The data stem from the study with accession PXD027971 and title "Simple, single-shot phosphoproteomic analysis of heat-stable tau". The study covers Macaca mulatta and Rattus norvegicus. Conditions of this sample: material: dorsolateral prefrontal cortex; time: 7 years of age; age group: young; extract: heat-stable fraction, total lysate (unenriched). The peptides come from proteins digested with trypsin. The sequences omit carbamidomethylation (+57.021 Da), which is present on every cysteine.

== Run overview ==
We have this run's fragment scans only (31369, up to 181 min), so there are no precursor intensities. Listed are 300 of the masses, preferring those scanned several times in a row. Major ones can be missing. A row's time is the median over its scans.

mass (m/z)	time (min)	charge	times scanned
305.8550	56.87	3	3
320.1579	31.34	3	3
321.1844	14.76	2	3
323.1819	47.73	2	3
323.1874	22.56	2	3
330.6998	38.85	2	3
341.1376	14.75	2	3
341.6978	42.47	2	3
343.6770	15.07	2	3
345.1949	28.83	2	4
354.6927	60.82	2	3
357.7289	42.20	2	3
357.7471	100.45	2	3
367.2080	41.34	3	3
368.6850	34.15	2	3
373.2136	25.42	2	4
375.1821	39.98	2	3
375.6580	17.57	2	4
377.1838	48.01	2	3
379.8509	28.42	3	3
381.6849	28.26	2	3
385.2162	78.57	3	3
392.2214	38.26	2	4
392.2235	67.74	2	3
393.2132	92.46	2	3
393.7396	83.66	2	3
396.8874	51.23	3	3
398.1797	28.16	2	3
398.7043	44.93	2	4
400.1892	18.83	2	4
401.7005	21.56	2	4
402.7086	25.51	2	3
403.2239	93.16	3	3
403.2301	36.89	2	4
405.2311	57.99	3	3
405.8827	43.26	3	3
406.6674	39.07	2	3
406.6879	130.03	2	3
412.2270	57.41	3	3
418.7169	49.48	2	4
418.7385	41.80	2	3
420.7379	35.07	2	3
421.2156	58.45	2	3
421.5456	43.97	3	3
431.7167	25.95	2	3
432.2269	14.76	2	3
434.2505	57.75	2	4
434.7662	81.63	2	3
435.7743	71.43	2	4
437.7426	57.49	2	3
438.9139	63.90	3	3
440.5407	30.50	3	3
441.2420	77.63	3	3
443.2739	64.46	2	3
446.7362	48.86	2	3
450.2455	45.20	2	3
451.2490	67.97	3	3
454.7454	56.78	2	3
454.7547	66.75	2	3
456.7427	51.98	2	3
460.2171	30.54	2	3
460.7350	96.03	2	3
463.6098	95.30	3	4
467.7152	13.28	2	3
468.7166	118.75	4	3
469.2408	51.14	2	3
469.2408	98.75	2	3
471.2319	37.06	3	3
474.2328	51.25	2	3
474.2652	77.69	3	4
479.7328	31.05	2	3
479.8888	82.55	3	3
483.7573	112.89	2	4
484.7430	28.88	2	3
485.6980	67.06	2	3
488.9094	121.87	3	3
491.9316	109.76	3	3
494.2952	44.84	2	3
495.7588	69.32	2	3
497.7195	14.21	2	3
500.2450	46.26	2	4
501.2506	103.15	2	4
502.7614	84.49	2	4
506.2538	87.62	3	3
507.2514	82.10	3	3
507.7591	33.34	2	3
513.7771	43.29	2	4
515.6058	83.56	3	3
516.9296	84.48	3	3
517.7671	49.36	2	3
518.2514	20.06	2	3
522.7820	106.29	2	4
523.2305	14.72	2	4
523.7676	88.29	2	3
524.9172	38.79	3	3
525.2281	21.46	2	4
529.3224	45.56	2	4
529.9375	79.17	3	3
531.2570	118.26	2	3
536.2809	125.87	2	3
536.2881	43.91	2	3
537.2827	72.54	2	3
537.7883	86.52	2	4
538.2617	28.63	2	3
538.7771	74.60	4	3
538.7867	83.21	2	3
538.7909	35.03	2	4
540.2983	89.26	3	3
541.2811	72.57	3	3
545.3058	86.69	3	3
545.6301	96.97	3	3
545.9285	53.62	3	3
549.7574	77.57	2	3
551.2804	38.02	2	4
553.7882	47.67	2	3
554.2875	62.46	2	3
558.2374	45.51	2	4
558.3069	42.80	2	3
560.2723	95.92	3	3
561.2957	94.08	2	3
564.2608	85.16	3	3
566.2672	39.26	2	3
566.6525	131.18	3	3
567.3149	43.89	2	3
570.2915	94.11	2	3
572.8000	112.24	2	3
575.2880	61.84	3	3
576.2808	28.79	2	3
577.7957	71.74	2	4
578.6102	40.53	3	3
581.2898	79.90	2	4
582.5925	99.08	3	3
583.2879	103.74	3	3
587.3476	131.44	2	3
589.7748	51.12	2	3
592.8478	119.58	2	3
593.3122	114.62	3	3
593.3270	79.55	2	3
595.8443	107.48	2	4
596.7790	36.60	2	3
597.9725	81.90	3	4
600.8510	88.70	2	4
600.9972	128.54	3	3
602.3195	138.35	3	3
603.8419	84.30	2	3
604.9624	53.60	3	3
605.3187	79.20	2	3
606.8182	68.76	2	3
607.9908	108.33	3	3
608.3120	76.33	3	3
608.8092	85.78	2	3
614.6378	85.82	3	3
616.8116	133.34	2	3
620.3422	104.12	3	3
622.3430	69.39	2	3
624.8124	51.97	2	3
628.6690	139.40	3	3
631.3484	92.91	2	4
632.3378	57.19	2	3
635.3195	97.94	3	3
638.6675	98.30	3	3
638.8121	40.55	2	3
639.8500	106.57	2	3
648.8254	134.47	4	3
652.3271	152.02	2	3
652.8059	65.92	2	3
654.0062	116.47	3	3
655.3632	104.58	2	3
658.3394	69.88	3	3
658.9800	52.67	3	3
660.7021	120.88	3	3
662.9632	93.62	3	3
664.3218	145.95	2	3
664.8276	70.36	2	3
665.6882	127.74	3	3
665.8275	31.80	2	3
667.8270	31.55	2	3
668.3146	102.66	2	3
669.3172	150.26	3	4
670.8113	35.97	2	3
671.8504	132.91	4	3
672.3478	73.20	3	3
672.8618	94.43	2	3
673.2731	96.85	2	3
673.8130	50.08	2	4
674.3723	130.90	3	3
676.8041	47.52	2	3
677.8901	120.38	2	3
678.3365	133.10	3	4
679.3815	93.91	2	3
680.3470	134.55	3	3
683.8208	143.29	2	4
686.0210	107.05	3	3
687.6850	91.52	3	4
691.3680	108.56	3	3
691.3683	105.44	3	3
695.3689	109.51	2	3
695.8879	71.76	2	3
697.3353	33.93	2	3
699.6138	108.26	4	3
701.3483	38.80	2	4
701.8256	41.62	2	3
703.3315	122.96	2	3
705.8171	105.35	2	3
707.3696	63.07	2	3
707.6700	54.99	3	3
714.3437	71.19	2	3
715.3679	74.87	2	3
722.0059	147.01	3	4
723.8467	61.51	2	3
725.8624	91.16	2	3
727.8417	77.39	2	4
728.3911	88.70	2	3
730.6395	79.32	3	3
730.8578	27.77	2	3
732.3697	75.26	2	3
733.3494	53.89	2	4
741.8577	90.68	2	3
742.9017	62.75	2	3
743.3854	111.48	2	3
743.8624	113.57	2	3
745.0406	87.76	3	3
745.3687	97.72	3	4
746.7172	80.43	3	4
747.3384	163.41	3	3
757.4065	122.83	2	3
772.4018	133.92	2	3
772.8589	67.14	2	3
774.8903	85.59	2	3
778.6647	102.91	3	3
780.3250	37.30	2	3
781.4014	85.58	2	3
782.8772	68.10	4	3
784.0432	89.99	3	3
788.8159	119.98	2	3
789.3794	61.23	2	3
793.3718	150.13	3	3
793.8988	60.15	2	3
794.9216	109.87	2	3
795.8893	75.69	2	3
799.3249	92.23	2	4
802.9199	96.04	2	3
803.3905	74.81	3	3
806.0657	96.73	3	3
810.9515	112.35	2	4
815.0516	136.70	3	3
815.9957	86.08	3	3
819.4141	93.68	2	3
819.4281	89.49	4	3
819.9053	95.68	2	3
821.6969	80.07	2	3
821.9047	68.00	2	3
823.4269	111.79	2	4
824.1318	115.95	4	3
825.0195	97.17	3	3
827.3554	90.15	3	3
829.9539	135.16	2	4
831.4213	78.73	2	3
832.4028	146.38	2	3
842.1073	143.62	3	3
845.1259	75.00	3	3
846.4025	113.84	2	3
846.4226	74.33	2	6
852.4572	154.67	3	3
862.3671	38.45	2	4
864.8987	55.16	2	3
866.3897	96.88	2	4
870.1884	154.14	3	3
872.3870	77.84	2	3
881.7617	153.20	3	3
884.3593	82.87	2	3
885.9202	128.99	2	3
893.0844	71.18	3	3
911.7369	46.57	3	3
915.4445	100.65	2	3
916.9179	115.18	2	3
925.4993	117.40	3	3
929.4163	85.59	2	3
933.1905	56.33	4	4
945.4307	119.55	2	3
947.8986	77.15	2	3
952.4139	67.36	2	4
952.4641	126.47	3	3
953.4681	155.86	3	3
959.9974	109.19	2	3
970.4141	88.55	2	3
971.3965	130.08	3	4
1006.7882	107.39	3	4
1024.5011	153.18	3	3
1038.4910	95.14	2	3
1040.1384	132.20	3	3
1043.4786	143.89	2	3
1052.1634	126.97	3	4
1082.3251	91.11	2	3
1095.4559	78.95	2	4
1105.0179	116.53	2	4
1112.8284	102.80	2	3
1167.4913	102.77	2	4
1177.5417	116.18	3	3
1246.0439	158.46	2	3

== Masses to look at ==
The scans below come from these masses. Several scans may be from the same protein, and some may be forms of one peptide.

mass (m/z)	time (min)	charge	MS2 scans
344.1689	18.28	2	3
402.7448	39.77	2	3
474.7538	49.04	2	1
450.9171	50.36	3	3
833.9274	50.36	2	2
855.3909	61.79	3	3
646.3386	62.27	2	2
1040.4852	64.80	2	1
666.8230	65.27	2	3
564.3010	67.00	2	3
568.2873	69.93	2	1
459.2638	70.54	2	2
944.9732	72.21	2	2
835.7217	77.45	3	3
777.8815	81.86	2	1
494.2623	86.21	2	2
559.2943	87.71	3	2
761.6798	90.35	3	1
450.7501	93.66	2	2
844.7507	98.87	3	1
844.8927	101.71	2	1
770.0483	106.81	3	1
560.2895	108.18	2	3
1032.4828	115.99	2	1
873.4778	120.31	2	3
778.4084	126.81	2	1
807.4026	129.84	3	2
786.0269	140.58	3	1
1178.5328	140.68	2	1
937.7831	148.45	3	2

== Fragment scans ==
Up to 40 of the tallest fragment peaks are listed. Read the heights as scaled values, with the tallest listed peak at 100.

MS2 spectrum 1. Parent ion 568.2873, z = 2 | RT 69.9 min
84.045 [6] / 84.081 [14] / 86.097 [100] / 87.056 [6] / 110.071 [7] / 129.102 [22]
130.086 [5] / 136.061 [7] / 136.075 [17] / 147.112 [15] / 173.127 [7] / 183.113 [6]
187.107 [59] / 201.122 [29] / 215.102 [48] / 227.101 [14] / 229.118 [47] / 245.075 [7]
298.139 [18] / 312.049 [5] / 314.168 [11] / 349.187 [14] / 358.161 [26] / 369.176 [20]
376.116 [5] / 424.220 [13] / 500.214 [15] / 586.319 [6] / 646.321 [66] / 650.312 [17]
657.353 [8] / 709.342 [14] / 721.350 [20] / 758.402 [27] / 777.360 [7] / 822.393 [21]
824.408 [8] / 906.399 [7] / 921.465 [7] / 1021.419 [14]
Best hit: DVVTAAGDM[Oxidation]LK
Est. probability: 99%
Not ruled out: none found
Protein: Prosaposin (EGK_19750, G7N278)
Fragment assignments:
84.045 [6] ? / 84.081 [14] imm. K-17 / 86.097 [100] imm. L/I / 87.056 [6] ? / 110.071 [7] ? / 129.102 [22] y1-18
130.086 [5] y1-17 / 136.061 [7] ? / 136.075 [17] ? / 147.112 [15] y1 / 173.127 [7] ? / 183.113 [6] ?
187.107 [59] a2 / 201.122 [29] ? / 215.102 [48] b2 / 227.101 [14] ? / 229.118 [47] ? / 245.075 [7] ?
298.139 [18] ? / 312.049 [5] ? / 314.168 [11] b3 / 349.187 [14] ? / 358.161 [26] ? / 369.176 [20] ?
376.116 [5] ? / 424.220 [13] ? / 500.214 [15] ? / 586.319 [6] y6-64 / 646.321 [66] ? / 650.312 [17] y6
657.353 [8] y7-64 / 709.342 [14] ? / 721.350 [20] y7 / 758.402 [27] y8-64 / 777.360 [7] ? / 822.393 [21] y8
824.408 [8] ? / 906.399 [7] ? / 921.465 [7] y9 / 1021.419 [14] ?
Likely interfering peptide: IDEMPEAAMK, 2+, precursor 567.76. Ions: b2 (229.118); y3 (349.187); b3 (358.161); y6 (646.321); y7 (777.360); y8 (906.399); y9 (1021.419)

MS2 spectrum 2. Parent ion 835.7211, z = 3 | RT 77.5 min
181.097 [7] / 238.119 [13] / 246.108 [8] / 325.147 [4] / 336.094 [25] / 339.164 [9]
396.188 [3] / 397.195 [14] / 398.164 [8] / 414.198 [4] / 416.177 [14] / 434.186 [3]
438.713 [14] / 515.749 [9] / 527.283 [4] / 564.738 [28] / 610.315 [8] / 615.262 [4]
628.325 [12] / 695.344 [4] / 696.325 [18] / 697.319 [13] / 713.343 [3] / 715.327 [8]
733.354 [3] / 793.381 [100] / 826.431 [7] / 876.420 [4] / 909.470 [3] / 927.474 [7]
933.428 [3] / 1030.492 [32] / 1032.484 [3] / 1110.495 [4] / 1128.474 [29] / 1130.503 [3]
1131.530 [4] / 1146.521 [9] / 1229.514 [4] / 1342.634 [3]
Best hit: DIPNTSSMENPAPNKN[Deamidated]PWDTFK at M+1
Est. probability: 10%
Not ruled out: EEHLCTQRM[Oxidation]LDQTLLDLNEM 10%; DIPNTSSMENPAPNKNPWDTFK at M+2 5%
Protein: Adhesion G protein-coupled receptor B3 (ADGRB3, H9FXR7), if the peptide is right
Fragment assignments (best match):
181.097 [7] ? / 238.119 [13] ? / 246.108 [8] ? / 325.147 [4] ? / 336.094 [25] ? / 339.164 [9] ?
396.188 [3] ? / 397.195 [14] y6(2+) / 398.164 [8] ? / 414.198 [4] ? / 416.177 [14] ? / 434.186 [3] ?
438.713 [14] ? / 515.749 [9] ? / 527.283 [4] ? / 564.738 [28] ? / 610.315 [8] ? / 615.262 [4] ?
628.325 [12] ? / 695.344 [4] ? / 696.325 [18] y5 / 697.319 [13] b7-18 / 713.343 [3] ? / 715.327 [8] b7
733.354 [3] ? / 793.381 [100] y6 / 826.431 [7] ? / 876.420 [4] ? / 909.470 [3] ? / 927.474 [7] ?
933.428 [3] ? / 1030.492 [32] ? / 1032.484 [3] ? / 1110.495 [4] ? / 1128.474 [29] ? / 1130.503 [3] ?
1131.530 [4] ? / 1146.521 [9] ? / 1229.514 [4] ? / 1342.634 [3] ?

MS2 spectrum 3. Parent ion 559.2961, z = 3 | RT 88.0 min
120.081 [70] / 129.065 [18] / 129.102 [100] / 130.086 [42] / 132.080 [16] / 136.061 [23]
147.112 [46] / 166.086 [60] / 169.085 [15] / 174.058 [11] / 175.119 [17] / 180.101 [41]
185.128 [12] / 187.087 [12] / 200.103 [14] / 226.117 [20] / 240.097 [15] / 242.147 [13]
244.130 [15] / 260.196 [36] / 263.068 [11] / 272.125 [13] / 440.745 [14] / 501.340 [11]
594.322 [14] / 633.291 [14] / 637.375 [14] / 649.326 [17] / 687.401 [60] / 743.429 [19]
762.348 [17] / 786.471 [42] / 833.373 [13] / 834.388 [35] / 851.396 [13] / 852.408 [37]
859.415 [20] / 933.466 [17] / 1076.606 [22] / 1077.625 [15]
Best hit: unknown

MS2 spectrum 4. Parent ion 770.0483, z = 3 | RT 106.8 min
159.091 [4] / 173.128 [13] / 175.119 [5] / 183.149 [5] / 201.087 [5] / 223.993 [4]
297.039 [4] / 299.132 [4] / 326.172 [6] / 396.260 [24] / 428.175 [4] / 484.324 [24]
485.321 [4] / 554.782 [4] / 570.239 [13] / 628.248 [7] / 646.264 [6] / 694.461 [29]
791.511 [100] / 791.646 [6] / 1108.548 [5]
Best hit: SGTAEAEPVEEDSSQPPLPLVR
Est. probability: 60%
Not ruled out: none found
Protein: TP53-binding protein 1 (TP53BP1, H9EW55), if the peptide is right
Fragment assignments:
159.091 [4] ? / 173.128 [13] ? / 175.119 [5] y1 / 183.149 [5] ? / 201.087 [5] internal AE / 223.993 [4] ?
297.039 [4] ? / 299.132 [4] b4-18 / 326.172 [6] internal EPV / 396.260 [24] y7(2+) / 428.175 [4] b5-18 / 484.324 [24] y4
485.321 [4] ? / 554.782 [4] ? / 570.239 [13] internal PVEED / 628.248 [7] ? / 646.264 [6] b7 / 694.461 [29] y6
791.511 [100] y7 / 791.646 [6] ? / 1108.548 [5] ?

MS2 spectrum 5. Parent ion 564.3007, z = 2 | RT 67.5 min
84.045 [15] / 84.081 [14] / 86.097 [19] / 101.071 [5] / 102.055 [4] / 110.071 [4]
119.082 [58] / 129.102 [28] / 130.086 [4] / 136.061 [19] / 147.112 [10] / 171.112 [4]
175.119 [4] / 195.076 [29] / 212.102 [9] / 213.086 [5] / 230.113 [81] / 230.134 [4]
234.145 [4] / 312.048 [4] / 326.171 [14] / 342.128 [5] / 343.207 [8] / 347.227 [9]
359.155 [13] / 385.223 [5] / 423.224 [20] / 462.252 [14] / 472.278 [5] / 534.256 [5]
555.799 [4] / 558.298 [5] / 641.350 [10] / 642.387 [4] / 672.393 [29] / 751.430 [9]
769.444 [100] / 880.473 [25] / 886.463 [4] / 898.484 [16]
Best hit: TQEPPIDLSK
Est. probability: 99%
Not ruled out: none found
Protein: Myosin light chain 6B (MYL6B, A0A1D5QK52)
Fragment assignments:
84.045 [15] imm. E-18 / 84.081 [14] imm. K-17 / 86.097 [19] imm. L/I / 101.071 [5] imm. Q / 102.055 [4] imm. E / 110.071 [4] ?
119.082 [58] ? / 129.102 [28] y1-18 / 130.086 [4] y1-17 / 136.061 [19] ? / 147.112 [10] y1 / 171.112 [4] ?
175.119 [4] ? / 195.076 [29] ? / 212.102 [9] b2-18 / 213.086 [5] b2-17 / 230.113 [81] b2 / 230.134 [4] ?
234.145 [4] y2 / 312.048 [4] ? / 326.171 [14] internal PID / 342.128 [5] b3-17 / 343.207 [8] ? / 347.227 [9] y3
359.155 [13] b3 / 385.223 [5] y7(2+) / 423.224 [20] internal PPID / 462.252 [14] y4 / 472.278 [5] ? / 534.256 [5] ?
555.799 [4] ? / 558.298 [5] ? / 641.350 [10] ? / 642.387 [4] ? / 672.393 [29] y6 / 751.430 [9] y7-18
769.444 [100] y7 / 880.473 [25] y8-18 / 886.463 [4] ? / 898.484 [16] y8

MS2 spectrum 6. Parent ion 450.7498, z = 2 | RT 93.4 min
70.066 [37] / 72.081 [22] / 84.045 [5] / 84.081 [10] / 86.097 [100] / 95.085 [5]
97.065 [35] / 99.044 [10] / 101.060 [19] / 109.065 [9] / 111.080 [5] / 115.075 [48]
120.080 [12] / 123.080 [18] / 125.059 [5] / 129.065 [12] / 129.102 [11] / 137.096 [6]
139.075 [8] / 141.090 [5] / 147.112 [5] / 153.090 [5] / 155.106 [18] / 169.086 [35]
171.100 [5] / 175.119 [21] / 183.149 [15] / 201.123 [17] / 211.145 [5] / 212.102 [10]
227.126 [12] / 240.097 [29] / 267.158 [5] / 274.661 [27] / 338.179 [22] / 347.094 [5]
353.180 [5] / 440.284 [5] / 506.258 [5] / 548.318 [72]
Best hit: [Gln->pyro-Glu]-QQLPIYR
Est. probability: 95%
Not ruled out: none found
Protein: Transcription factor A, mitochondrial (TFAM, F7FXP0)
Fragment assignments:
70.066 [37] imm. P / 72.081 [22] ? / 84.045 [5] a1 / 84.081 [10] ? / 86.097 [100] imm. L/I / 95.085 [5] ?
97.065 [35] ? / 99.044 [10] ? / 101.060 [19] ? / 109.065 [9] ? / 111.080 [5] ? / 115.075 [48] ?
120.080 [12] ? / 123.080 [18] ? / 125.059 [5] ? / 129.065 [12] ? / 129.102 [11] ? / 137.096 [6] ?
139.075 [8] ? / 141.090 [5] ? / 147.112 [5] ? / 153.090 [5] ? / 155.106 [18] ? / 169.086 [35] ?
171.100 [5] ? / 175.119 [21] y1 / 183.149 [15] internal LP-28 / 201.123 [17] ? / 211.145 [5] internal LP / 212.102 [10] a2
227.126 [12] ? / 240.097 [29] b2 / 267.158 [5] ? / 274.661 [27] y4(2+) / 338.179 [22] y2 / 347.094 [5] ?
353.180 [5] b3 / 440.284 [5] ? / 506.258 [5] ? / 548.318 [72] y4

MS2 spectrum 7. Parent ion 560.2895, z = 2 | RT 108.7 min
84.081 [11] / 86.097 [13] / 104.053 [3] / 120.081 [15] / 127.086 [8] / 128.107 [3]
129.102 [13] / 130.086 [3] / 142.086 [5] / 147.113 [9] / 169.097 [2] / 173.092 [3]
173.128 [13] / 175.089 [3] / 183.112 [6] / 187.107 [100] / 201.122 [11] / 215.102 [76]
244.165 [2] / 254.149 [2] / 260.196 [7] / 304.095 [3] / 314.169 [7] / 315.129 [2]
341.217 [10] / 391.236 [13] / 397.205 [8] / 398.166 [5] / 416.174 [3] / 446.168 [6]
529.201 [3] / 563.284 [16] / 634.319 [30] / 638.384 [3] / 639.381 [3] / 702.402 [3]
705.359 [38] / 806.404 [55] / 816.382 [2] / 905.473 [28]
Relative to scan 1, this peptide measures about 16.00 Da lighter. Shared peaks include that scan's b2, b3 and y1. Moved by the same mass: scan 1's y6 to 634.319, y7 to 705.359, y8 to 806.404, y9 to 905.473.
Best hit: DVVTAAGDMLK
Est. probability: 99%
Not ruled out: none found
Protein: Prosaposin (EGK_19750, G7N278)
Fragment assignments:
84.081 [11] imm. K-17 / 86.097 [13] imm. L/I / 104.053 [3] imm. M / 120.081 [15] ? / 127.086 [8] ? / 128.107 [3] ?
129.102 [13] y1-18 / 130.086 [3] y1-17 / 142.086 [5] ? / 147.113 [9] y1 / 169.097 [2] ? / 173.092 [3] internal TA
173.128 [13] internal VT-28 / 175.089 [3] ? / 183.112 [6] internal VT-18 / 187.107 [100] a2 / 201.122 [11] internal VT / 215.102 [76] b2
244.165 [2] ? / 254.149 [2] ? / 260.196 [7] y2 / 304.095 [3] internal GDM / 314.169 [7] b3 / 315.129 [2] internal AAGD
341.217 [10] ? / 391.236 [13] y3 / 397.205 [8] b4-18 / 398.166 [5] ? / 416.174 [3] ? / 446.168 [6] ?
529.201 [3] ? / 563.284 [16] y5 / 634.319 [30] y6 / 638.384 [3] ? / 639.381 [3] ? / 702.402 [3] ?
705.359 [38] y7 / 806.404 [55] y8 / 816.382 [2] ? / 905.473 [28] y9

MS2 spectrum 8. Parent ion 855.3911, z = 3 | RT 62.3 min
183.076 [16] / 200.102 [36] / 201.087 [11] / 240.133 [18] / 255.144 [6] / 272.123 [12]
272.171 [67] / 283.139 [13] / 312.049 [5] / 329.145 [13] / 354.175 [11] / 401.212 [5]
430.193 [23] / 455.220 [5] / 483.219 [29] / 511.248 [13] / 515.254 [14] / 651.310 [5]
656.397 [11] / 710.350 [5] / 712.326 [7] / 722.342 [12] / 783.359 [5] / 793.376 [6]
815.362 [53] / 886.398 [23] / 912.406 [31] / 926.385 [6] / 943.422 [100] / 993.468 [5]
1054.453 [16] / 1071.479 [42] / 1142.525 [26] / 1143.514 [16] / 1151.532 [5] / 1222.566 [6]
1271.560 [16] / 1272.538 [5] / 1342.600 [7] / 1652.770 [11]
Best hit: AQETPGQAEPAAAAEAQGAGNENEPR
Est. probability: 99%
Not ruled out: none found
Protein: Na(+)/H(+) exchange regulatory cofactor NHE-RF1 (NHERF1, F6TPX1)
Fragment assignments:
183.076 [16] b2-17 / 200.102 [36] b2 / 201.087 [11] internal AE / 240.133 [18] internal PAA / 255.144 [6] y2-17 / 272.123 [12] internal AAE
272.171 [67] y2 / 283.139 [13] internal PGQ / 312.049 [5] ? / 329.145 [13] b3 / 354.175 [11] internal PGQA / 401.212 [5] y3
430.193 [23] b4 / 455.220 [5] ? / 483.219 [29] internal PGQAE / 511.248 [13] internal PAAAAE / 515.254 [14] y4 / 651.310 [5] ?
656.397 [11] ? / 710.350 [5] ? / 712.326 [7] b7 / 722.342 [12] ? / 783.359 [5] b8 / 793.376 [6] ?
815.362 [53] y7 / 886.398 [23] y8 / 912.406 [31] b9 / 926.385 [6] y9-17 / 943.422 [100] y9 / 993.468 [5] ?
1054.453 [16] y10-17 / 1071.479 [42] y10 / 1142.525 [26] y11 / 1143.514 [16] ? / 1151.532 [5] b12 / 1222.566 [6] b13
1271.560 [16] y12 / 1272.538 [5] ? / 1342.600 [7] y13 / 1652.770 [11] y17

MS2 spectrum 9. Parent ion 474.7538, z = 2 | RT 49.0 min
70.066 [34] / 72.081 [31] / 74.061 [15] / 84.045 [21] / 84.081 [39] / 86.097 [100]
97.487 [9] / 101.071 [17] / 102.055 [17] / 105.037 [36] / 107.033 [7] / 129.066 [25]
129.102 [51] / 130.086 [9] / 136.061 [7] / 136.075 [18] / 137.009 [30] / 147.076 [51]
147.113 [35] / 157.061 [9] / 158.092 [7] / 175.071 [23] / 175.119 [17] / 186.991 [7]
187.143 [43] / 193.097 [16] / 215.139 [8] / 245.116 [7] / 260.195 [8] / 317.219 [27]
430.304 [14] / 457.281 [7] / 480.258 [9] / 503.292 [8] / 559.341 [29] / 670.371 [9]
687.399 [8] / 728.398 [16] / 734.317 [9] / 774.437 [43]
Best hit: SSSQELGLK
Est. probability: 99%
Not ruled out: none found
Protein: SPARC-like protein 1 (SPARCL1, F6R2E7)
Fragment assignments:
70.066 [34] ? / 72.081 [31] ? / 74.061 [15] ? / 84.045 [21] imm. E-18 / 84.081 [39] imm. K-17 / 86.097 [100] imm. L/I
97.487 [9] ? / 101.071 [17] imm. Q / 102.055 [17] imm. E / 105.037 [36] ? / 107.033 [7] ? / 129.066 [25] ?
129.102 [51] y1-18 / 130.086 [9] y1-17 / 136.061 [7] ? / 136.075 [18] ? / 137.009 [30] ? / 147.076 [51] a2
147.113 [35] y1 / 157.061 [9] b2-18 / 158.092 [7] ? / 175.071 [23] b2 / 175.119 [17] ? / 186.991 [7] ?
187.143 [43] ? / 193.097 [16] ? / 215.139 [8] ? / 245.116 [7] ? / 260.195 [8] y2 / 317.219 [27] y3
430.304 [14] y4 / 457.281 [7] ? / 480.258 [9] ? / 503.292 [8] ? / 559.341 [29] y5 / 670.371 [9] y6-17
687.399 [8] y6 / 728.398 [16] ? / 734.317 [9] ? / 774.437 [43] y7

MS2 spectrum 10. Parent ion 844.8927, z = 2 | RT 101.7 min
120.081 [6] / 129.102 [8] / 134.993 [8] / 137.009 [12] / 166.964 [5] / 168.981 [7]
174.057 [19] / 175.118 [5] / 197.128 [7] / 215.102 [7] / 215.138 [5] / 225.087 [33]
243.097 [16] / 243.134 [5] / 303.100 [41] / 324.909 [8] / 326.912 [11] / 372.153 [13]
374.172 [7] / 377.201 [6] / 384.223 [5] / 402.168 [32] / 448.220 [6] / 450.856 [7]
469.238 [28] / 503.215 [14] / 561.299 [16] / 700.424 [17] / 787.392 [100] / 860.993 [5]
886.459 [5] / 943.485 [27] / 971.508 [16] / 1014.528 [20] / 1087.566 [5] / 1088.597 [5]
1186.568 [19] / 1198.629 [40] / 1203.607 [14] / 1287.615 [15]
Best hit: [Acetyl]-MEVTGDAGVPESGEIR
Est. probability: 99%
Not ruled out: none found
Protein: DNA fragmentation factor subunit alpha (DFFA, F7HGW2)
Fragment assignments:
120.081 [6] ? / 129.102 [8] ? / 134.993 [8] ? / 137.009 [12] ? / 166.964 [5] ? / 168.981 [7] ?
174.057 [19] b1 / 175.118 [5] y1 / 197.128 [7] internal VP / 215.102 [7] ? / 215.138 [5] internal EI-28 / 225.087 [33] ?
243.097 [16] ? / 243.134 [5] internal EI / 303.100 [41] b2 / 324.909 [8] ? / 326.912 [11] ? / 372.153 [13] ?
374.172 [7] a3 / 377.201 [6] ? / 384.223 [5] ? / 402.168 [32] b3 / 448.220 [6] ? / 450.856 [7] ?
469.238 [28] ? / 503.215 [14] b4 / 561.299 [16] y5 / 700.424 [17] ? / 787.392 [100] y7 / 860.993 [5] ?
886.459 [5] y8 / 943.485 [27] y9 / 971.508 [16] ? / 1014.528 [20] ? / 1087.566 [5] ? / 1088.597 [5] ?
1186.568 [19] y12 / 1198.629 [40] ? / 1203.607 [14] ? / 1287.615 [15] y13

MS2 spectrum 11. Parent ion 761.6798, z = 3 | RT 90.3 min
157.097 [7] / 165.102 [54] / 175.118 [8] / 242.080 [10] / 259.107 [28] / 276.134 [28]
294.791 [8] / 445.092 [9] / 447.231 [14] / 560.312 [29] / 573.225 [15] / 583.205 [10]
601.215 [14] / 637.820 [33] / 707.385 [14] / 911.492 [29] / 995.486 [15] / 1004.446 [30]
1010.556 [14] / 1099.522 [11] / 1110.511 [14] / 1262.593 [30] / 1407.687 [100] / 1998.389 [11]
Best hit: FQSDSSSHPTVDSNSFLGQSR
Est. probability: 90%
Not ruled out: none found
Protein: Serine/arginine repetitive matrix 2 (SRRM2, A0A1D5RIX1)
Fragment assignments:
157.097 [7] ? / 165.102 [54] ? / 175.118 [8] y1 / 242.080 [10] ? / 259.107 [28] b2-17 / 276.134 [28] b2
294.791 [8] ? / 445.092 [9] ? / 447.231 [14] y4 / 560.312 [29] y5 / 573.225 [15] ? / 583.205 [10] ?
601.215 [14] ? / 637.820 [33] ? / 707.385 [14] y6 / 911.492 [29] ? / 995.486 [15] y9 / 1004.446 [30] y19(2+)
1010.556 [14] ? / 1099.522 [11] ? / 1110.511 [14] y10 / 1262.593 [30] ? / 1407.687 [100] y13 / 1998.389 [11] ?

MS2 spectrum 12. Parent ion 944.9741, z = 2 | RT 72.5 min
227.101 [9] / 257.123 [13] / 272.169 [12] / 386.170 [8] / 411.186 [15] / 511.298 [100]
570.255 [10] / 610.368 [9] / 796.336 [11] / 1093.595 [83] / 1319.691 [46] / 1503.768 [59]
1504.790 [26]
Best hit: AGQEPSPEPGTEVVPAAPR
Est. probability: 90%
Not ruled out: none found
Protein: FLYWCH family member 2 (FLYWCH2, A0A5F8ALW1)
Fragment assignments:
227.101 [9] internal EP / 257.123 [13] b3 / 272.169 [12] y2 / 386.170 [8] b4 / 411.186 [15] internal EPSP / 511.298 [100] y5
570.255 [10] b6 / 610.368 [9] y6 / 796.336 [11] b8 / 1093.595 [83] y11 / 1319.691 [46] y13 / 1503.768 [59] y15
1504.790 [26] ?

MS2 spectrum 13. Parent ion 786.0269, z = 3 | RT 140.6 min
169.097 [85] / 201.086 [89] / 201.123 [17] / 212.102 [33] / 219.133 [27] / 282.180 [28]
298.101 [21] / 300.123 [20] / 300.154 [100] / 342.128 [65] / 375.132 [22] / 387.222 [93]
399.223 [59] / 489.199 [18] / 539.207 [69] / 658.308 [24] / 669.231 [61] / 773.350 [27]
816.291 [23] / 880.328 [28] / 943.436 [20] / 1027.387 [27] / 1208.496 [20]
Best hit: AEVVMQDVAPNPDDPEDFPALS
Est. probability: 90%
Not ruled out: none found
Protein: Hyaluronan binding protein 4 (HABP4, A0A5F7ZB11)
Fragment assignments:
169.097 [85] internal AP / 201.086 [89] b2 / 201.123 [17] y2-18 / 212.102 [33] internal PN / 219.133 [27] y2 / 282.180 [28] internal PAL
298.101 [21] ? / 300.123 [20] ? / 300.154 [100] b3 / 342.128 [65] internal DPE / 375.132 [22] internal MQD / 387.222 [93] y4
399.223 [59] b4 / 489.199 [18] internal PEDF / 539.207 [69] internal PNPDD / 658.308 [24] ? / 669.231 [61] internal PDDPED / 773.350 [27] b7
816.291 [23] ? / 880.328 [28] ? / 943.436 [20] ? / 1027.387 [27] ? / 1208.496 [20] ?

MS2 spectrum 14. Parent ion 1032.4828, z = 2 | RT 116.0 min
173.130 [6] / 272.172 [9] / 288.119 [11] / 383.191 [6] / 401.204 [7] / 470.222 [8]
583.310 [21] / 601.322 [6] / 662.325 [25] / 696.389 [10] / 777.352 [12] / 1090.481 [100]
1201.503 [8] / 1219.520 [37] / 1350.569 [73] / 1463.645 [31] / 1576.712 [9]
Best hit: TVSEALLMEPTDDGTTMPR
Est. probability: 90%
Not ruled out: none found
Protein: SPARC-like protein 1 (SPARCL1, F6R2E7)
Fragment assignments:
173.130 [6] a2 / 272.172 [9] y2 / 288.119 [11] internal SEA / 383.191 [6] ? / 401.204 [7] internal SEAL / 470.222 [8] b5-18
583.310 [21] b6-18 / 601.322 [6] b6 / 662.325 [25] y6 / 696.389 [10] b7-18 / 777.352 [12] y7 / 1090.481 [100] y10
1201.503 [8] y11-18 / 1219.520 [37] y11 / 1350.569 [73] y12 / 1463.645 [31] y13 / 1576.712 [9] y14

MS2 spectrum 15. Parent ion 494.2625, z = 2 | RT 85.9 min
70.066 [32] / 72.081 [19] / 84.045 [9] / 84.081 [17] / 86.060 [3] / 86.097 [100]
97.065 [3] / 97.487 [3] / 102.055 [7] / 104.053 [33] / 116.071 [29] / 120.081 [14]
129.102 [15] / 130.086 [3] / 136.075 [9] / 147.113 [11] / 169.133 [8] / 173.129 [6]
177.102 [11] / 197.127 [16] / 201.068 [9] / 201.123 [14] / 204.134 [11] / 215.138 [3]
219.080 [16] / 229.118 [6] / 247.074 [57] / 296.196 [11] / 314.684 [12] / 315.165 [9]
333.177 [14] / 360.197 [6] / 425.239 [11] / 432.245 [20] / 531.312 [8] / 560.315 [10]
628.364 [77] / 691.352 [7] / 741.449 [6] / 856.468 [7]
Best hit: MDIPVVEGK
Est. probability: 99%
Not ruled out: none found
Protein: Putative monooxygenase p33MONOX (KIAA1191, A0A1D5QAK4)
Fragment assignments:
70.066 [32] imm. P / 72.081 [19] imm. V / 84.045 [9] imm. E-18 / 84.081 [17] imm. K-17 / 86.060 [3] ? / 86.097 [100] imm. L/I
97.065 [3] ? / 97.487 [3] ? / 102.055 [7] imm. E / 104.053 [33] imm. M / 116.071 [29] ? / 120.081 [14] ?
129.102 [15] y1-18 / 130.086 [3] y1-17 / 136.075 [9] ? / 147.113 [11] y1 / 169.133 [8] internal PV-28 / 173.129 [6] ?
177.102 [11] ? / 197.127 [16] internal PV / 201.068 [9] ? / 201.123 [14] internal DI-28 / 204.134 [11] y2 / 215.138 [3] ?
219.080 [16] a2 / 229.118 [6] internal DI / 247.074 [57] b2 / 296.196 [11] internal PVV / 314.684 [12] y6(2+) / 315.165 [9] y3-18
333.177 [14] y3 / 360.197 [6] ? / 425.239 [11] internal DIPV / 432.245 [20] y4 / 531.312 [8] y5 / 560.315 [10] ?
628.364 [77] y6 / 691.352 [7] ? / 741.449 [6] y7 / 856.468 [7] y8

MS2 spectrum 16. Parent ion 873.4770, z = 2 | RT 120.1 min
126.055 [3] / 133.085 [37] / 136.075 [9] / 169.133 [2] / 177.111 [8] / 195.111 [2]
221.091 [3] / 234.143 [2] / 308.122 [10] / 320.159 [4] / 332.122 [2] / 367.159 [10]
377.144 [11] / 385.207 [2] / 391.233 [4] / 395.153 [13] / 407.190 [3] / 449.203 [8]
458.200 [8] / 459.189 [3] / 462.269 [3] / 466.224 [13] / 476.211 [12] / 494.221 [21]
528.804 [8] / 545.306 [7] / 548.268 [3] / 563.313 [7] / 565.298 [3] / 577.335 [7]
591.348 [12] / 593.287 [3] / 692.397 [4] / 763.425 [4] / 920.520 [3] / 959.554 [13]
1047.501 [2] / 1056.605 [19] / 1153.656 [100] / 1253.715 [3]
Best hit: VSSGYVPPPVATPFISK
Est. probability: 99%
Not ruled out: none found
Protein: Zyxin (ZYX, H9ZDD0)
Fragment assignments:
126.055 [3] ? / 133.085 [37] ? / 136.075 [9] imm. Y / 169.133 [2] ? / 177.111 [8] ? / 195.111 [2] internal PP
221.091 [3] internal GY / 234.143 [2] y2 / 308.122 [10] internal SGY / 320.159 [4] internal GYV / 332.122 [2] ? / 367.159 [10] ?
377.144 [11] ? / 385.207 [2] ? / 391.233 [4] internal VPPP / 395.153 [13] internal SSGY / 407.190 [3] internal SGYV / 449.203 [8] ?
458.200 [8] ? / 459.189 [3] ? / 462.269 [3] internal PPPVA / 466.224 [13] ? / 476.211 [12] b5-18 / 494.221 [21] b5
528.804 [8] y10(2+) / 545.306 [7] ? / 548.268 [3] ? / 563.313 [7] internal PPPVAT / 565.298 [3] a6 / 577.335 [7] y11(2+)
591.348 [12] y5 / 593.287 [3] b6 / 692.397 [4] y6 / 763.425 [4] y7 / 920.520 [3] ? / 959.554 [13] y9
1047.501 [2] ? / 1056.605 [19] y10 / 1153.656 [100] y11 / 1253.715 [3] ?

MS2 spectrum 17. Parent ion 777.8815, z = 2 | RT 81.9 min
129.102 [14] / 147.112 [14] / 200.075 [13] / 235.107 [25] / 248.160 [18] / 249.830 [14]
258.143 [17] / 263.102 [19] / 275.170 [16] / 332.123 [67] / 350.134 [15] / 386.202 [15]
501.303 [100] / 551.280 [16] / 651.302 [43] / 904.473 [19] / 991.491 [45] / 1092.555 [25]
Best hit: DFSLTSSSQTPGVTK
Est. probability: 90%
Not ruled out: none found
Protein: Podocalyxin like 2 (PODXL2, F7HLV3)
Fragment assignments:
129.102 [14] y1-18 / 147.112 [14] y1 / 200.075 [13] ? / 235.107 [25] a2 / 248.160 [18] y2 / 249.830 [14] ?
258.143 [17] internal GVT / 263.102 [19] b2 / 275.170 [16] ? / 332.123 [67] b3-18 / 350.134 [15] b3 / 386.202 [15] ?
501.303 [100] y5 / 551.280 [16] ? / 651.302 [43] b6 / 904.473 [19] y9 / 991.491 [45] y10 / 1092.555 [25] y11

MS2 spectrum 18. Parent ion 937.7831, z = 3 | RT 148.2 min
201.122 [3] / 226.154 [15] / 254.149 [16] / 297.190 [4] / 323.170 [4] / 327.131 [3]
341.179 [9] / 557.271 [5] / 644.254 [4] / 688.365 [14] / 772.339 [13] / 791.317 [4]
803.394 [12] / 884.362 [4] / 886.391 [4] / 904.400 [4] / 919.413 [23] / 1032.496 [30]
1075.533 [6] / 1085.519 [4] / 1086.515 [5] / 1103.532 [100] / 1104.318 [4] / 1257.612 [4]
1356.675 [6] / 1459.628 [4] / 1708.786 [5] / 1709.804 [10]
Best hit: KPSENTDFLAPGVSSFIDSNQQESIT
Est. probability: 90%
Not ruled out: none found
Protein: SPARC-like protein 1 (SPARCL1, F6R2E7)
Fragment assignments:
201.122 [3] internal SI / 226.154 [15] b2 / 254.149 [16] internal PGV / 297.190 [4] ? / 323.170 [4] ? / 327.131 [3] ?
341.179 [9] internal PGVS / 557.271 [5] ? / 644.254 [4] internal PSENTD / 688.365 [14] ? / 772.339 [13] b7 / 791.317 [4] ?
803.394 [12] ? / 884.362 [4] ? / 886.391 [4] ? / 904.400 [4] ? / 919.413 [23] b8 / 1032.496 [30] b9
1075.533 [6] a10 / 1085.519 [4] b10-18 / 1086.515 [5] b10-17 / 1103.532 [100] b10 / 1104.318 [4] ? / 1257.612 [4] b12
1356.675 [6] b13 / 1459.628 [4] ? / 1708.786 [5] y16 / 1709.804 [10] ?

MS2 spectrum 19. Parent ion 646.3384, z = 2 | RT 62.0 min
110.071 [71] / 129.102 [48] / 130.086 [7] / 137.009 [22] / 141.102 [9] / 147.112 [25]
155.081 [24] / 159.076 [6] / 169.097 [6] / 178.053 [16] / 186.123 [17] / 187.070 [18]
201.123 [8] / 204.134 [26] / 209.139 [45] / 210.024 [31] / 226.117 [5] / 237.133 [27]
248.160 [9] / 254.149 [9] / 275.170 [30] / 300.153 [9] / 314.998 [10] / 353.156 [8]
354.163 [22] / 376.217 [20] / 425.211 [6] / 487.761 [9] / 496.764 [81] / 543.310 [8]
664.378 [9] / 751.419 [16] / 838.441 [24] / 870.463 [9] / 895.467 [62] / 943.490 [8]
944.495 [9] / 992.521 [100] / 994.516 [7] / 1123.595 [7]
Best hit: ADLPGSSTTTLTK
Est. probability: 99%
Not ruled out: none found
Protein: a variant or close relative of Sorbin and SH3 domain containing 2 (SORBS2, A0A5F7ZCW2)
Fragment assignments:
110.071 [71] ? / 129.102 [48] y1-18 / 130.086 [7] y1-17 / 137.009 [22] ? / 141.102 [9] ? / 147.112 [25] y1
155.081 [24] internal PG / 159.076 [6] a2 / 169.097 [6] ? / 178.053 [16] ? / 186.123 [17] ? / 187.070 [18] b2
201.123 [8] ? / 204.134 [26] ? / 209.139 [45] ? / 210.024 [31] ? / 226.117 [5] ? / 237.133 [27] ?
248.160 [9] y2 / 254.149 [9] ? / 275.170 [30] ? / 300.153 [9] b3 / 314.998 [10] ? / 353.156 [8] ?
354.163 [22] ? / 376.217 [20] y7(2+) / 425.211 [6] ? / 487.761 [9] y10-18(2+) / 496.764 [81] y10(2+) / 543.310 [8] ?
664.378 [9] y6 / 751.419 [16] y7 / 838.441 [24] y8 / 870.463 [9] ? / 895.467 [62] y9 / 943.490 [8] ?
944.495 [9] ? / 992.521 [100] y10 / 994.516 [7] ? / 1123.595 [7] ?

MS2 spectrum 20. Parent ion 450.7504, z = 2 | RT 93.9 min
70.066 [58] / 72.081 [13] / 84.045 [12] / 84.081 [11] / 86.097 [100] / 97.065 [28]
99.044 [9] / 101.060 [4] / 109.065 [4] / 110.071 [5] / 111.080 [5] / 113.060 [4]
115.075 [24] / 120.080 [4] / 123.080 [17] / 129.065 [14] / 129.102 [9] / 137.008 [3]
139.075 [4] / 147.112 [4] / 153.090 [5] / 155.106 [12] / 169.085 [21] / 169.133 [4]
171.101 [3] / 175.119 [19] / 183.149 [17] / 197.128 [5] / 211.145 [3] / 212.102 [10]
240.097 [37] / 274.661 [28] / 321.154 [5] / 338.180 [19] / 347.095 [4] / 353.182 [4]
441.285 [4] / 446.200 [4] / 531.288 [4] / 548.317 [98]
Same precursor as scan 6. The peaks in common include that scan's b2, b3, y1, y2, y4 and y4(2+).
Best hit: [Gln->pyro-Glu]-QQLPIYR
Est. probability: 95%
Not ruled out: none found
Protein: Transcription factor A, mitochondrial (TFAM, F7FXP0)
Fragment assignments:
70.066 [58] imm. P / 72.081 [13] ? / 84.045 [12] a1 / 84.081 [11] ? / 86.097 [100] imm. L/I / 97.065 [28] ?
99.044 [9] ? / 101.060 [4] ? / 109.065 [4] ? / 110.071 [5] ? / 111.080 [5] ? / 113.060 [4] ?
115.075 [24] ? / 120.080 [4] ? / 123.080 [17] ? / 129.065 [14] ? / 129.102 [9] ? / 137.008 [3] ?
139.075 [4] ? / 147.112 [4] ? / 153.090 [5] ? / 155.106 [12] ? / 169.085 [21] ? / 169.133 [4] ?
171.101 [3] ? / 175.119 [19] y1 / 183.149 [17] internal LP-28 / 197.128 [5] ? / 211.145 [3] internal LP / 212.102 [10] a2
240.097 [37] b2 / 274.661 [28] y4(2+) / 321.154 [5] y2-17 / 338.180 [19] y2 / 347.095 [4] ? / 353.182 [4] b3
441.285 [4] ? / 446.200 [4] ? / 531.288 [4] y4-17 / 548.317 [98] y4

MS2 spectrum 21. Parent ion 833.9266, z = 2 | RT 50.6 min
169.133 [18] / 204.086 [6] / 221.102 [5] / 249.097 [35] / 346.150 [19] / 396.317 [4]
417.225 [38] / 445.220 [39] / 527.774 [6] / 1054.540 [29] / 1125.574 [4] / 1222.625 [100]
Best hit: [Gln->pyro-Glu]-QHPVPAPAQNQNQVR
Est. probability: 90%
Not ruled out: none found
Protein: Zyxin (ZYX, H9ZDD0)
Fragment assignments:
169.133 [18] ? / 204.086 [6] ? / 221.102 [5] a2 / 249.097 [35] b2 / 346.150 [19] b3 / 396.317 [4] ?
417.225 [38] a4 / 445.220 [39] b4 / 527.774 [6] y9(2+) / 1054.540 [29] y9 / 1125.574 [4] y10 / 1222.625 [100] y11

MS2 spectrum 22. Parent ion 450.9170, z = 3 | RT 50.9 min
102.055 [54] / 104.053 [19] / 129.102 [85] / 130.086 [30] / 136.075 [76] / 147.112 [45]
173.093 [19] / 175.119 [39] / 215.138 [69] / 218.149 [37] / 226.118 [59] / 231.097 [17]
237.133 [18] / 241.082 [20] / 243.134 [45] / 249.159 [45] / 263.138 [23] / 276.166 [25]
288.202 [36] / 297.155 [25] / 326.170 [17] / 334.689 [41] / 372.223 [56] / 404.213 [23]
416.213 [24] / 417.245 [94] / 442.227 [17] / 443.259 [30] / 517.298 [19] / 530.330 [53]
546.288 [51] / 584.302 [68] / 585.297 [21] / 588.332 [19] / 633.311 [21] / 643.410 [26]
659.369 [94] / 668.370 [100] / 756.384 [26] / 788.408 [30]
Best hit: SKAEPAVPQAPQK
Est. probability: 99%
Not ruled out: none found
Protein: Myosin light chain 6B (MYL6B, A0A1D5QK52)
Fragment assignments:
102.055 [54] imm. E / 104.053 [19] ? / 129.102 [85] y1-18 / 130.086 [30] y1-17 / 136.075 [76] ? / 147.112 [45] y1
173.093 [19] ? / 175.119 [39] ? / 215.138 [69] ? / 218.149 [37] ? / 226.118 [59] ? / 231.097 [17] ?
237.133 [18] ? / 241.082 [20] ? / 243.134 [45] ? / 249.159 [45] ? / 263.138 [23] ? / 276.166 [25] ?
288.202 [36] ? / 297.155 [25] internal PQA / 326.170 [17] ? / 334.689 [41] y6(2+) / 372.223 [56] y3 / 404.213 [23] ?
416.213 [24] b4 / 417.245 [94] ? / 442.227 [17] ? / 443.259 [30] y4 / 517.298 [19] ? / 530.330 [53] ?
546.288 [51] ? / 584.302 [68] b6 / 585.297 [21] ? / 588.332 [19] ? / 633.311 [21] ? / 643.410 [26] ?
659.369 [94] ? / 668.370 [100] y6 / 756.384 [26] ? / 788.408 [30] ?

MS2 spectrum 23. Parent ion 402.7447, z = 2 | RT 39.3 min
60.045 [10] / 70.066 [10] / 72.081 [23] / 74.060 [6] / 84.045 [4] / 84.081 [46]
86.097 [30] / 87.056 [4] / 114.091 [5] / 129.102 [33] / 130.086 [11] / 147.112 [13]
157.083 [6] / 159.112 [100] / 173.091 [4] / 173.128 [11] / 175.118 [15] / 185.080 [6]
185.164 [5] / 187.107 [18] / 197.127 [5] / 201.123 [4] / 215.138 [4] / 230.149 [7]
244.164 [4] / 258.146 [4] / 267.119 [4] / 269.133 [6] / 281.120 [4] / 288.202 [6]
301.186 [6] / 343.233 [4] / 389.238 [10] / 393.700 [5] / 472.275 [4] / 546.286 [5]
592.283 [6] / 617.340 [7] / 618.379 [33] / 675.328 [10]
Best hit: no reliable match

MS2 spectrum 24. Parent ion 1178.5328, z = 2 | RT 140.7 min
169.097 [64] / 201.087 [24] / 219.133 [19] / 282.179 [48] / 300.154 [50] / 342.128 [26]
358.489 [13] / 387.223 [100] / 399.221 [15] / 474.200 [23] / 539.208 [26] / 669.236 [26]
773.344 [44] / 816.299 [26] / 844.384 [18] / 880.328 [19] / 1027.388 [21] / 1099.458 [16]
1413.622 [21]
Same neutral mass as scan 13, in a different charge state and at about the same time. Shared peaks include that scan's b2, b3, b4, b7, y2 and y4.
Best hit: AEVVMQDVAPNPDDPEDFPALS
Est. probability: 90%
Not ruled out: none found
Protein: Hyaluronan binding protein 4 (HABP4, A0A5F7ZB11)
Fragment assignments:
169.097 [64] internal AP / 201.087 [24] b2 / 219.133 [19] y2 / 282.179 [48] internal PAL / 300.154 [50] b3 / 342.128 [26] internal DPE
358.489 [13] ? / 387.223 [100] y4 / 399.221 [15] b4 / 474.200 [23] internal VMQD / 539.208 [26] internal PNPDD / 669.236 [26] internal PDDPED
773.344 [44] b7 / 816.299 [26] ? / 844.384 [18] ? / 880.328 [19] ? / 1027.388 [21] ? / 1099.458 [16] ?
1413.622 [21] y13

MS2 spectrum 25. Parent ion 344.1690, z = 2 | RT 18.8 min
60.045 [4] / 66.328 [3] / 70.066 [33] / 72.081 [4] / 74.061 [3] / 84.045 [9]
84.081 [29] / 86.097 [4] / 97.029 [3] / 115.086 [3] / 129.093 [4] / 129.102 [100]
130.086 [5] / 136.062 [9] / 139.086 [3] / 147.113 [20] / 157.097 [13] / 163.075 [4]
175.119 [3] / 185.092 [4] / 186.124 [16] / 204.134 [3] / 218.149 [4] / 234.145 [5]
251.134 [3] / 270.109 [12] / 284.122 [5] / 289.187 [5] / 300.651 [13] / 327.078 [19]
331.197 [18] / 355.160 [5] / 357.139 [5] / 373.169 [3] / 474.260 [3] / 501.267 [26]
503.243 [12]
Best hit: none found

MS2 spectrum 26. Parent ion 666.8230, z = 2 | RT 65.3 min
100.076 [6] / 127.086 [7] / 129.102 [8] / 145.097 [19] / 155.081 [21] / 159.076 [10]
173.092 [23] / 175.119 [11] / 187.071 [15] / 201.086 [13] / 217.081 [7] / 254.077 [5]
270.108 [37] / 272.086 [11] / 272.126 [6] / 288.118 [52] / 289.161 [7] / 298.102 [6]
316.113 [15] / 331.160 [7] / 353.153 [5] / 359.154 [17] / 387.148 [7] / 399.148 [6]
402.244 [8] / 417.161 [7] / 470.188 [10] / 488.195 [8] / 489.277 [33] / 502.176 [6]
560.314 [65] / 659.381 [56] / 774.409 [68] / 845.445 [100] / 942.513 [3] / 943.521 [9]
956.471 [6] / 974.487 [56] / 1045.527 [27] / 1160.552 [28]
Best hit: ATDAEADVASLNR
Est. probability: 99%
Not ruled out: none found
Protein: Tropomyosin 1 (TPM1, F7GV63) (or a close relative)
Fragment assignments:
100.076 [6] ? / 127.086 [7] ? / 129.102 [8] ? / 145.097 [19] a2 / 155.081 [21] b2-18 / 159.076 [10] internal AS
173.092 [23] b2 / 175.119 [11] y1 / 187.071 [15] internal DA / 201.086 [13] internal AE / 217.081 [7] internal TD / 254.077 [5] ?
270.108 [37] b3-18 / 272.086 [11] ? / 272.126 [6] ? / 288.118 [52] b3 / 289.161 [7] y2 / 298.102 [6] internal DAE-18
316.113 [15] internal DAE / 331.160 [7] a4 / 353.153 [5] ? / 359.154 [17] b4 / 387.148 [7] internal DAEA / 399.148 [6] ?
402.244 [8] y3 / 417.161 [7] internal TDAE / 470.188 [10] b5-18 / 488.195 [8] b5 / 489.277 [33] y4 / 502.176 [6] ?
560.314 [65] y5 / 659.381 [56] y6 / 774.409 [68] y7 / 845.445 [100] y8 / 942.513 [3] ? / 943.521 [9] ?
956.471 [6] y9-18 / 974.487 [56] y9 / 1045.527 [27] y10 / 1160.552 [28] y11

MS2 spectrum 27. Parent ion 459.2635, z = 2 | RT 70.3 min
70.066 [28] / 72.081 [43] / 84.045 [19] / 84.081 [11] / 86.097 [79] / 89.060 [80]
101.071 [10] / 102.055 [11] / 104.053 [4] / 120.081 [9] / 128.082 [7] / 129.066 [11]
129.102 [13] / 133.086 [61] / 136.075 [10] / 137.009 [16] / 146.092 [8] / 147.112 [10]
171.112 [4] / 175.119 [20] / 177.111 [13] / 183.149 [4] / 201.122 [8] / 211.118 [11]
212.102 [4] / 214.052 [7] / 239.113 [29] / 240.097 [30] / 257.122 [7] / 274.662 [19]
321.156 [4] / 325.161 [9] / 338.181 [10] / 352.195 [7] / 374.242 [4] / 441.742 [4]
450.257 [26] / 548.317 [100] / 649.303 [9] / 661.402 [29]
Relative to scan 20, this peptide measures about 17.03 Da heavier. The peaks in common include that scan's y1, y2, y4 and y4(2+). Shifted by that mass: that scan's b2 to 257.122.
Best hit: QQLPIYR
Est. probability: 98%
Not ruled out: none found
Protein: Transcription factor A, mitochondrial (TFAM, F7FXP0)
Fragment assignments:
70.066 [28] imm. P / 72.081 [43] ? / 84.045 [19] imm. Q-17 / 84.081 [11] ? / 86.097 [79] imm. L/I / 89.060 [80] ?
101.071 [10] a1 / 102.055 [11] ? / 104.053 [4] ? / 120.081 [9] ? / 128.082 [7] ? / 129.066 [11] ?
129.102 [13] ? / 133.086 [61] ? / 136.075 [10] imm. Y / 137.009 [16] ? / 146.092 [8] ? / 147.112 [10] ?
171.112 [4] ? / 175.119 [20] y1 / 177.111 [13] ? / 183.149 [4] ? / 201.122 [8] ? / 211.118 [11] ?
212.102 [4] ? / 214.052 [7] ? / 239.113 [29] b2-18 / 240.097 [30] b2-17 / 257.122 [7] b2 / 274.662 [19] y4(2+)
321.156 [4] y2-17 / 325.161 [9] ? / 338.181 [10] y2 / 352.195 [7] b3-18 / 374.242 [4] ? / 441.742 [4] ?
450.257 [26] precursor-18(2+) / 548.317 [100] y4 / 649.303 [9] ? / 661.402 [29] y5

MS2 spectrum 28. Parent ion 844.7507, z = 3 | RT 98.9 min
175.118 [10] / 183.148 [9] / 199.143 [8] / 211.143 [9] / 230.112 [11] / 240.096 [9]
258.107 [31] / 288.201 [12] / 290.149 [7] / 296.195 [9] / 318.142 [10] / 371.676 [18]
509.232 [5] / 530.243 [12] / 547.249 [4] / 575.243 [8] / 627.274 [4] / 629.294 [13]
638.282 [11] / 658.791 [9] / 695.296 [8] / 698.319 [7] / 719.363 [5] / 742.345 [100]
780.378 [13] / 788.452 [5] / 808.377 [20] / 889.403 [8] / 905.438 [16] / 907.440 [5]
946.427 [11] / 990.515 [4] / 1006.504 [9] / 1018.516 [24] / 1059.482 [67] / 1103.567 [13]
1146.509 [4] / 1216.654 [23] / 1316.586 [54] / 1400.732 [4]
Best hit: VVPLP[Oxidation]GPP[Oxidation]GAEGLP[Oxidation]GSP[Oxidation]GFP[Oxidation]GPQGDR
Est. probability: 65%
Not ruled out: none found
Protein: Collagen type IV alpha 1 chain (COL4A1, F7EGF5), if the peptide is right
Fragment assignments:
175.118 [10] y1 / 183.148 [9] internal PL-28 / 199.143 [8] b2 / 211.143 [9] internal PL / 230.112 [11] ? / 240.096 [9] internal GAE-18
258.107 [31] internal GAE / 288.201 [12] ? / 290.149 [7] y2 / 296.195 [9] b3 / 318.142 [10] internal P[Oxidation]GF / 371.676 [18] y7(2+)
509.232 [5] internal P[Oxidation]GPP[Oxidation]GA / 530.243 [12] y10(2+) / 547.249 [4] ? / 575.243 [8] internal P[Oxidation]GSP[Oxidation]GF / 627.274 [4] ? / 629.294 [13] y6
638.282 [11] ? / 658.791 [9] y13(2+) / 695.296 [8] ? / 698.319 [7] ? / 719.363 [5] ? / 742.345 [100] y7
780.378 [13] ? / 788.452 [5] ? / 808.377 [20] y16(2+) / 889.403 [8] y8 / 905.438 [16] ? / 907.440 [5] ?
946.427 [11] y9 / 990.515 [4] ? / 1006.504 [9] ? / 1018.516 [24] ? / 1059.482 [67] y10 / 1103.567 [13] b12
1146.509 [4] y11 / 1216.654 [23] b13 / 1316.586 [54] y13 / 1400.732 [4] ?

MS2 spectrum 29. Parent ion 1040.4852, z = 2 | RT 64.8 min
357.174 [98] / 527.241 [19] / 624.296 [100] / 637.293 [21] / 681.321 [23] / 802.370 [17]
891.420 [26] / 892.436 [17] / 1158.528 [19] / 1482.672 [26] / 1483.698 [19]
Best hit: no peptide assigned

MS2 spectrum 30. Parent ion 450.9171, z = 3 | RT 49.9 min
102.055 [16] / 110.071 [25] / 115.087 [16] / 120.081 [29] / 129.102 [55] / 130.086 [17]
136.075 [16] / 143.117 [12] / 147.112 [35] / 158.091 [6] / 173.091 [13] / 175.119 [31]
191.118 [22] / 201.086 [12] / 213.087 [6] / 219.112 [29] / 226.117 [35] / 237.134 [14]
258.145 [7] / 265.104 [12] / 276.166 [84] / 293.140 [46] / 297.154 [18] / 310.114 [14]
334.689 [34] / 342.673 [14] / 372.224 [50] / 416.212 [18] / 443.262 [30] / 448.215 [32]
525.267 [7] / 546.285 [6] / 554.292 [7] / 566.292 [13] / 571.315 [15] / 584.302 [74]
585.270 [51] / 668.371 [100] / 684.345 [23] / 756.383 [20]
The same precursor as scan 22. Recurring here: scan 22's b4, b6, y1, y3, y4, y6 and y6(2+).
Best hit: SKAEPAVPQAPQK
Est. probability: 99%
Not ruled out: none found
Protein: Myosin light chain 6B (MYL6B, A0A1D5QK52)
Fragment assignments:
102.055 [16] imm. E / 110.071 [25] ? / 115.087 [16] ? / 120.081 [29] ? / 129.102 [55] y1-18 / 130.086 [17] y1-17
136.075 [16] ? / 143.117 [12] ? / 147.112 [35] y1 / 158.091 [6] ? / 173.091 [13] ? / 175.119 [31] ?
191.118 [22] ? / 201.086 [12] ? / 213.087 [6] ? / 219.112 [29] ? / 226.117 [35] ? / 237.134 [14] ?
258.145 [7] y2-17 / 265.104 [12] ? / 276.166 [84] ? / 293.140 [46] ? / 297.154 [18] internal PQA / 310.114 [14] ?
334.689 [34] y6(2+) / 342.673 [14] ? / 372.224 [50] y3 / 416.212 [18] b4 / 443.262 [30] y4 / 448.215 [32] ?
525.267 [7] ? / 546.285 [6] ? / 554.292 [7] y5-17 / 566.292 [13] b6-18 / 571.315 [15] y5 / 584.302 [74] b6
585.270 [51] ? / 668.371 [100] y6 / 684.345 [23] ? / 756.383 [20] ?

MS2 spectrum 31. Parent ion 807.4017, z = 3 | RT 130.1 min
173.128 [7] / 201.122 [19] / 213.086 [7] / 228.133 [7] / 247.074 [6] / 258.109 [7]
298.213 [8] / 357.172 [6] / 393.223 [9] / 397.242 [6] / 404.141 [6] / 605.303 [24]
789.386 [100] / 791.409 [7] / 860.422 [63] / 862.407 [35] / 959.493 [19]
Best hit: SLVQESLSTNSSDLVAPSPDAFR
Est. probability: 90%
Not ruled out: none found
Protein: TP53-binding protein 1 (TP53BP1, H9EW55)
Fragment assignments:
173.128 [7] a2 / 201.122 [19] b2 / 213.086 [7] internal PD / 228.133 [7] internal VQ / 247.074 [6] ? / 258.109 [7] internal QE
298.213 [8] ? / 357.172 [6] internal VQE / 393.223 [9] y3 / 397.242 [6] ? / 404.141 [6] internal NSSD / 605.303 [24] y5
789.386 [100] y7 / 791.409 [7] ? / 860.422 [63] y8 / 862.407 [35] ? / 959.493 [19] y9

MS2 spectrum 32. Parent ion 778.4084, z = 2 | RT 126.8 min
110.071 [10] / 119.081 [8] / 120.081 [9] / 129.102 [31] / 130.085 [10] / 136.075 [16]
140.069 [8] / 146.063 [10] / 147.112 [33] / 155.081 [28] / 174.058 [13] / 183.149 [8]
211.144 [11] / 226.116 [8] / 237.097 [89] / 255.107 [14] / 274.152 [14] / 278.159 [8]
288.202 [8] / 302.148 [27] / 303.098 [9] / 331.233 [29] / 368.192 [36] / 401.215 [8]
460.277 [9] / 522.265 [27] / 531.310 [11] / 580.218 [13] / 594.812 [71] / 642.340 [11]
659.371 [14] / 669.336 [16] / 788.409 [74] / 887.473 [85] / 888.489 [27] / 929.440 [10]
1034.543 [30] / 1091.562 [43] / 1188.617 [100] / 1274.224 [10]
Best hit: TH[Oxidation]LPGFVEQAEALK
Est. probability: 75%
Not ruled out: none found
Protein: Peroxiredoxin-5 (PRDX5, A0A1D5QKF7), if the peptide is right
Fragment assignments:
110.071 [10] imm. H / 119.081 [8] ? / 120.081 [9] imm. F / 129.102 [31] y1-18 / 130.085 [10] y1-17 / 136.075 [16] ?
140.069 [8] ? / 146.063 [10] ? / 147.112 [33] y1 / 155.081 [28] internal PG / 174.058 [13] ? / 183.149 [8] internal LP-28
211.144 [11] internal LP / 226.116 [8] ? / 237.097 [89] b2-18 / 255.107 [14] b2 / 274.152 [14] ? / 278.159 [8] ?
288.202 [8] ? / 302.148 [27] internal PGF / 303.098 [9] ? / 331.233 [29] y3 / 368.192 [36] b3 / 401.215 [8] internal PGFV
460.277 [9] y4 / 522.265 [27] b5 / 531.310 [11] y5 / 580.218 [13] ? / 594.812 [71] y11(2+) / 642.340 [11] y6-17
659.371 [14] y6 / 669.336 [16] b6 / 788.409 [74] y7 / 887.473 [85] y8 / 888.489 [27] ? / 929.440 [10] ?
1034.543 [30] y9 / 1091.562 [43] y10 / 1188.617 [100] y11 / 1274.224 [10] ?

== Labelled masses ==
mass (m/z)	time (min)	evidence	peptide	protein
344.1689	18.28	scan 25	unassigned	-
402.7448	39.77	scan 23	unassigned	-
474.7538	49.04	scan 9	SSSQELGLK	SPARCL1
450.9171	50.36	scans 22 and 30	SKAEPAVPQAPQK	MYL6B
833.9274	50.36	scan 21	[Gln->pyro-Glu]-QHPVPAPAQNQNQVR	ZYX
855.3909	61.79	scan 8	AQETPGQAEPAAAAEAQGAGNENEPR	NHERF1
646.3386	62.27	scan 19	ADLPGSSTTTLTK	a variant or close relative of SORBS2
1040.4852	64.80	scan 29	unassigned	-
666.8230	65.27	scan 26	ATDAEADVASLNR	TPM1 (or a close relative)
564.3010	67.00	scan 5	TQEPPIDLSK	MYL6B
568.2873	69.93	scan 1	DVVTAAGDM[Oxidation]LK	Prosaposin (G7N278)
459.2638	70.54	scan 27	QQLPIYR	TFAM
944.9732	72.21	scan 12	AGQEPSPEPGTEVVPAAPR	FLYWCH2
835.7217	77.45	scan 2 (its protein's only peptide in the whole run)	DIPNTSSMENPAPNKN[Deamidated]PWDTFK at M+1 (only a guess)	ADGRB3, if the peptide is right (rests on one peptide)
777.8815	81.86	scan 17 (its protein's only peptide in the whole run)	DFSLTSSSQTPGVTK	PODXL2 (rests on one peptide)
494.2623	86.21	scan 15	MDIPVVEGK	Putative monooxygenase p33MONOX (A0A1D5QAK4)
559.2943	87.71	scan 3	unassigned	-
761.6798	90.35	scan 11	FQSDSSSHPTVDSNSFLGQSR	SRRM2
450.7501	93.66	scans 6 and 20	[Gln->pyro-Glu]-QQLPIYR	TFAM
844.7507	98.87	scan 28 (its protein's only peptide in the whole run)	VVPLP[Oxidation]GPP[Oxidation]GAEGLP[Oxidation]GSP[Oxidation]GFP[Oxidation]GPQGDR (uncertain)	COL4A1, if the peptide is right (rests on one peptide)
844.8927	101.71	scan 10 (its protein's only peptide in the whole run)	[Acetyl]-MEVTGDAGVPESGEIR	DFFA (rests on one peptide)
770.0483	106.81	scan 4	SGTAEAEPVEEDSSQPPLPLVR (uncertain)	TP53BP1, if the peptide is right
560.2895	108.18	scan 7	DVVTAAGDMLK	Prosaposin (G7N278)
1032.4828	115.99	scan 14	TVSEALLMEPTDDGTTMPR	SPARCL1
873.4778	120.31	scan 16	VSSGYVPPPVATPFISK	ZYX
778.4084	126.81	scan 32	TH[Oxidation]LPGFVEQAEALK (uncertain)	PRDX5, if the peptide is right
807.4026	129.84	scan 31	SLVQESLSTNSSDLVAPSPDAFR	TP53BP1
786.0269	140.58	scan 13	AEVVMQDVAPNPDDPEDFPALS	HABP4
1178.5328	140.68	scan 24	AEVVMQDVAPNPDDPEDFPALS	HABP4
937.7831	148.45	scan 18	KPSENTDFLAPGVSSFIDSNQQESIT	SPARCL1

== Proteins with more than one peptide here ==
- Scans 5, 22 and 30: 2 peptides of Myosin light chain 6B (MYL6B, A0A1D5QK52). These scans cover residues 35-57 of its 209 residues.
- Scans 9, 14 and 18: 3 peptides of SPARC-like protein 1 (SPARCL1, F6R2E7). These scans cover residues 90-98, 133-158 and 316-334 of its 673 residues.
- Scans 16 and 21: 2 peptides of Zyxin (ZYX, H9ZDD0). These scans cover residues 168-184 and 329-343 of its 572 residues.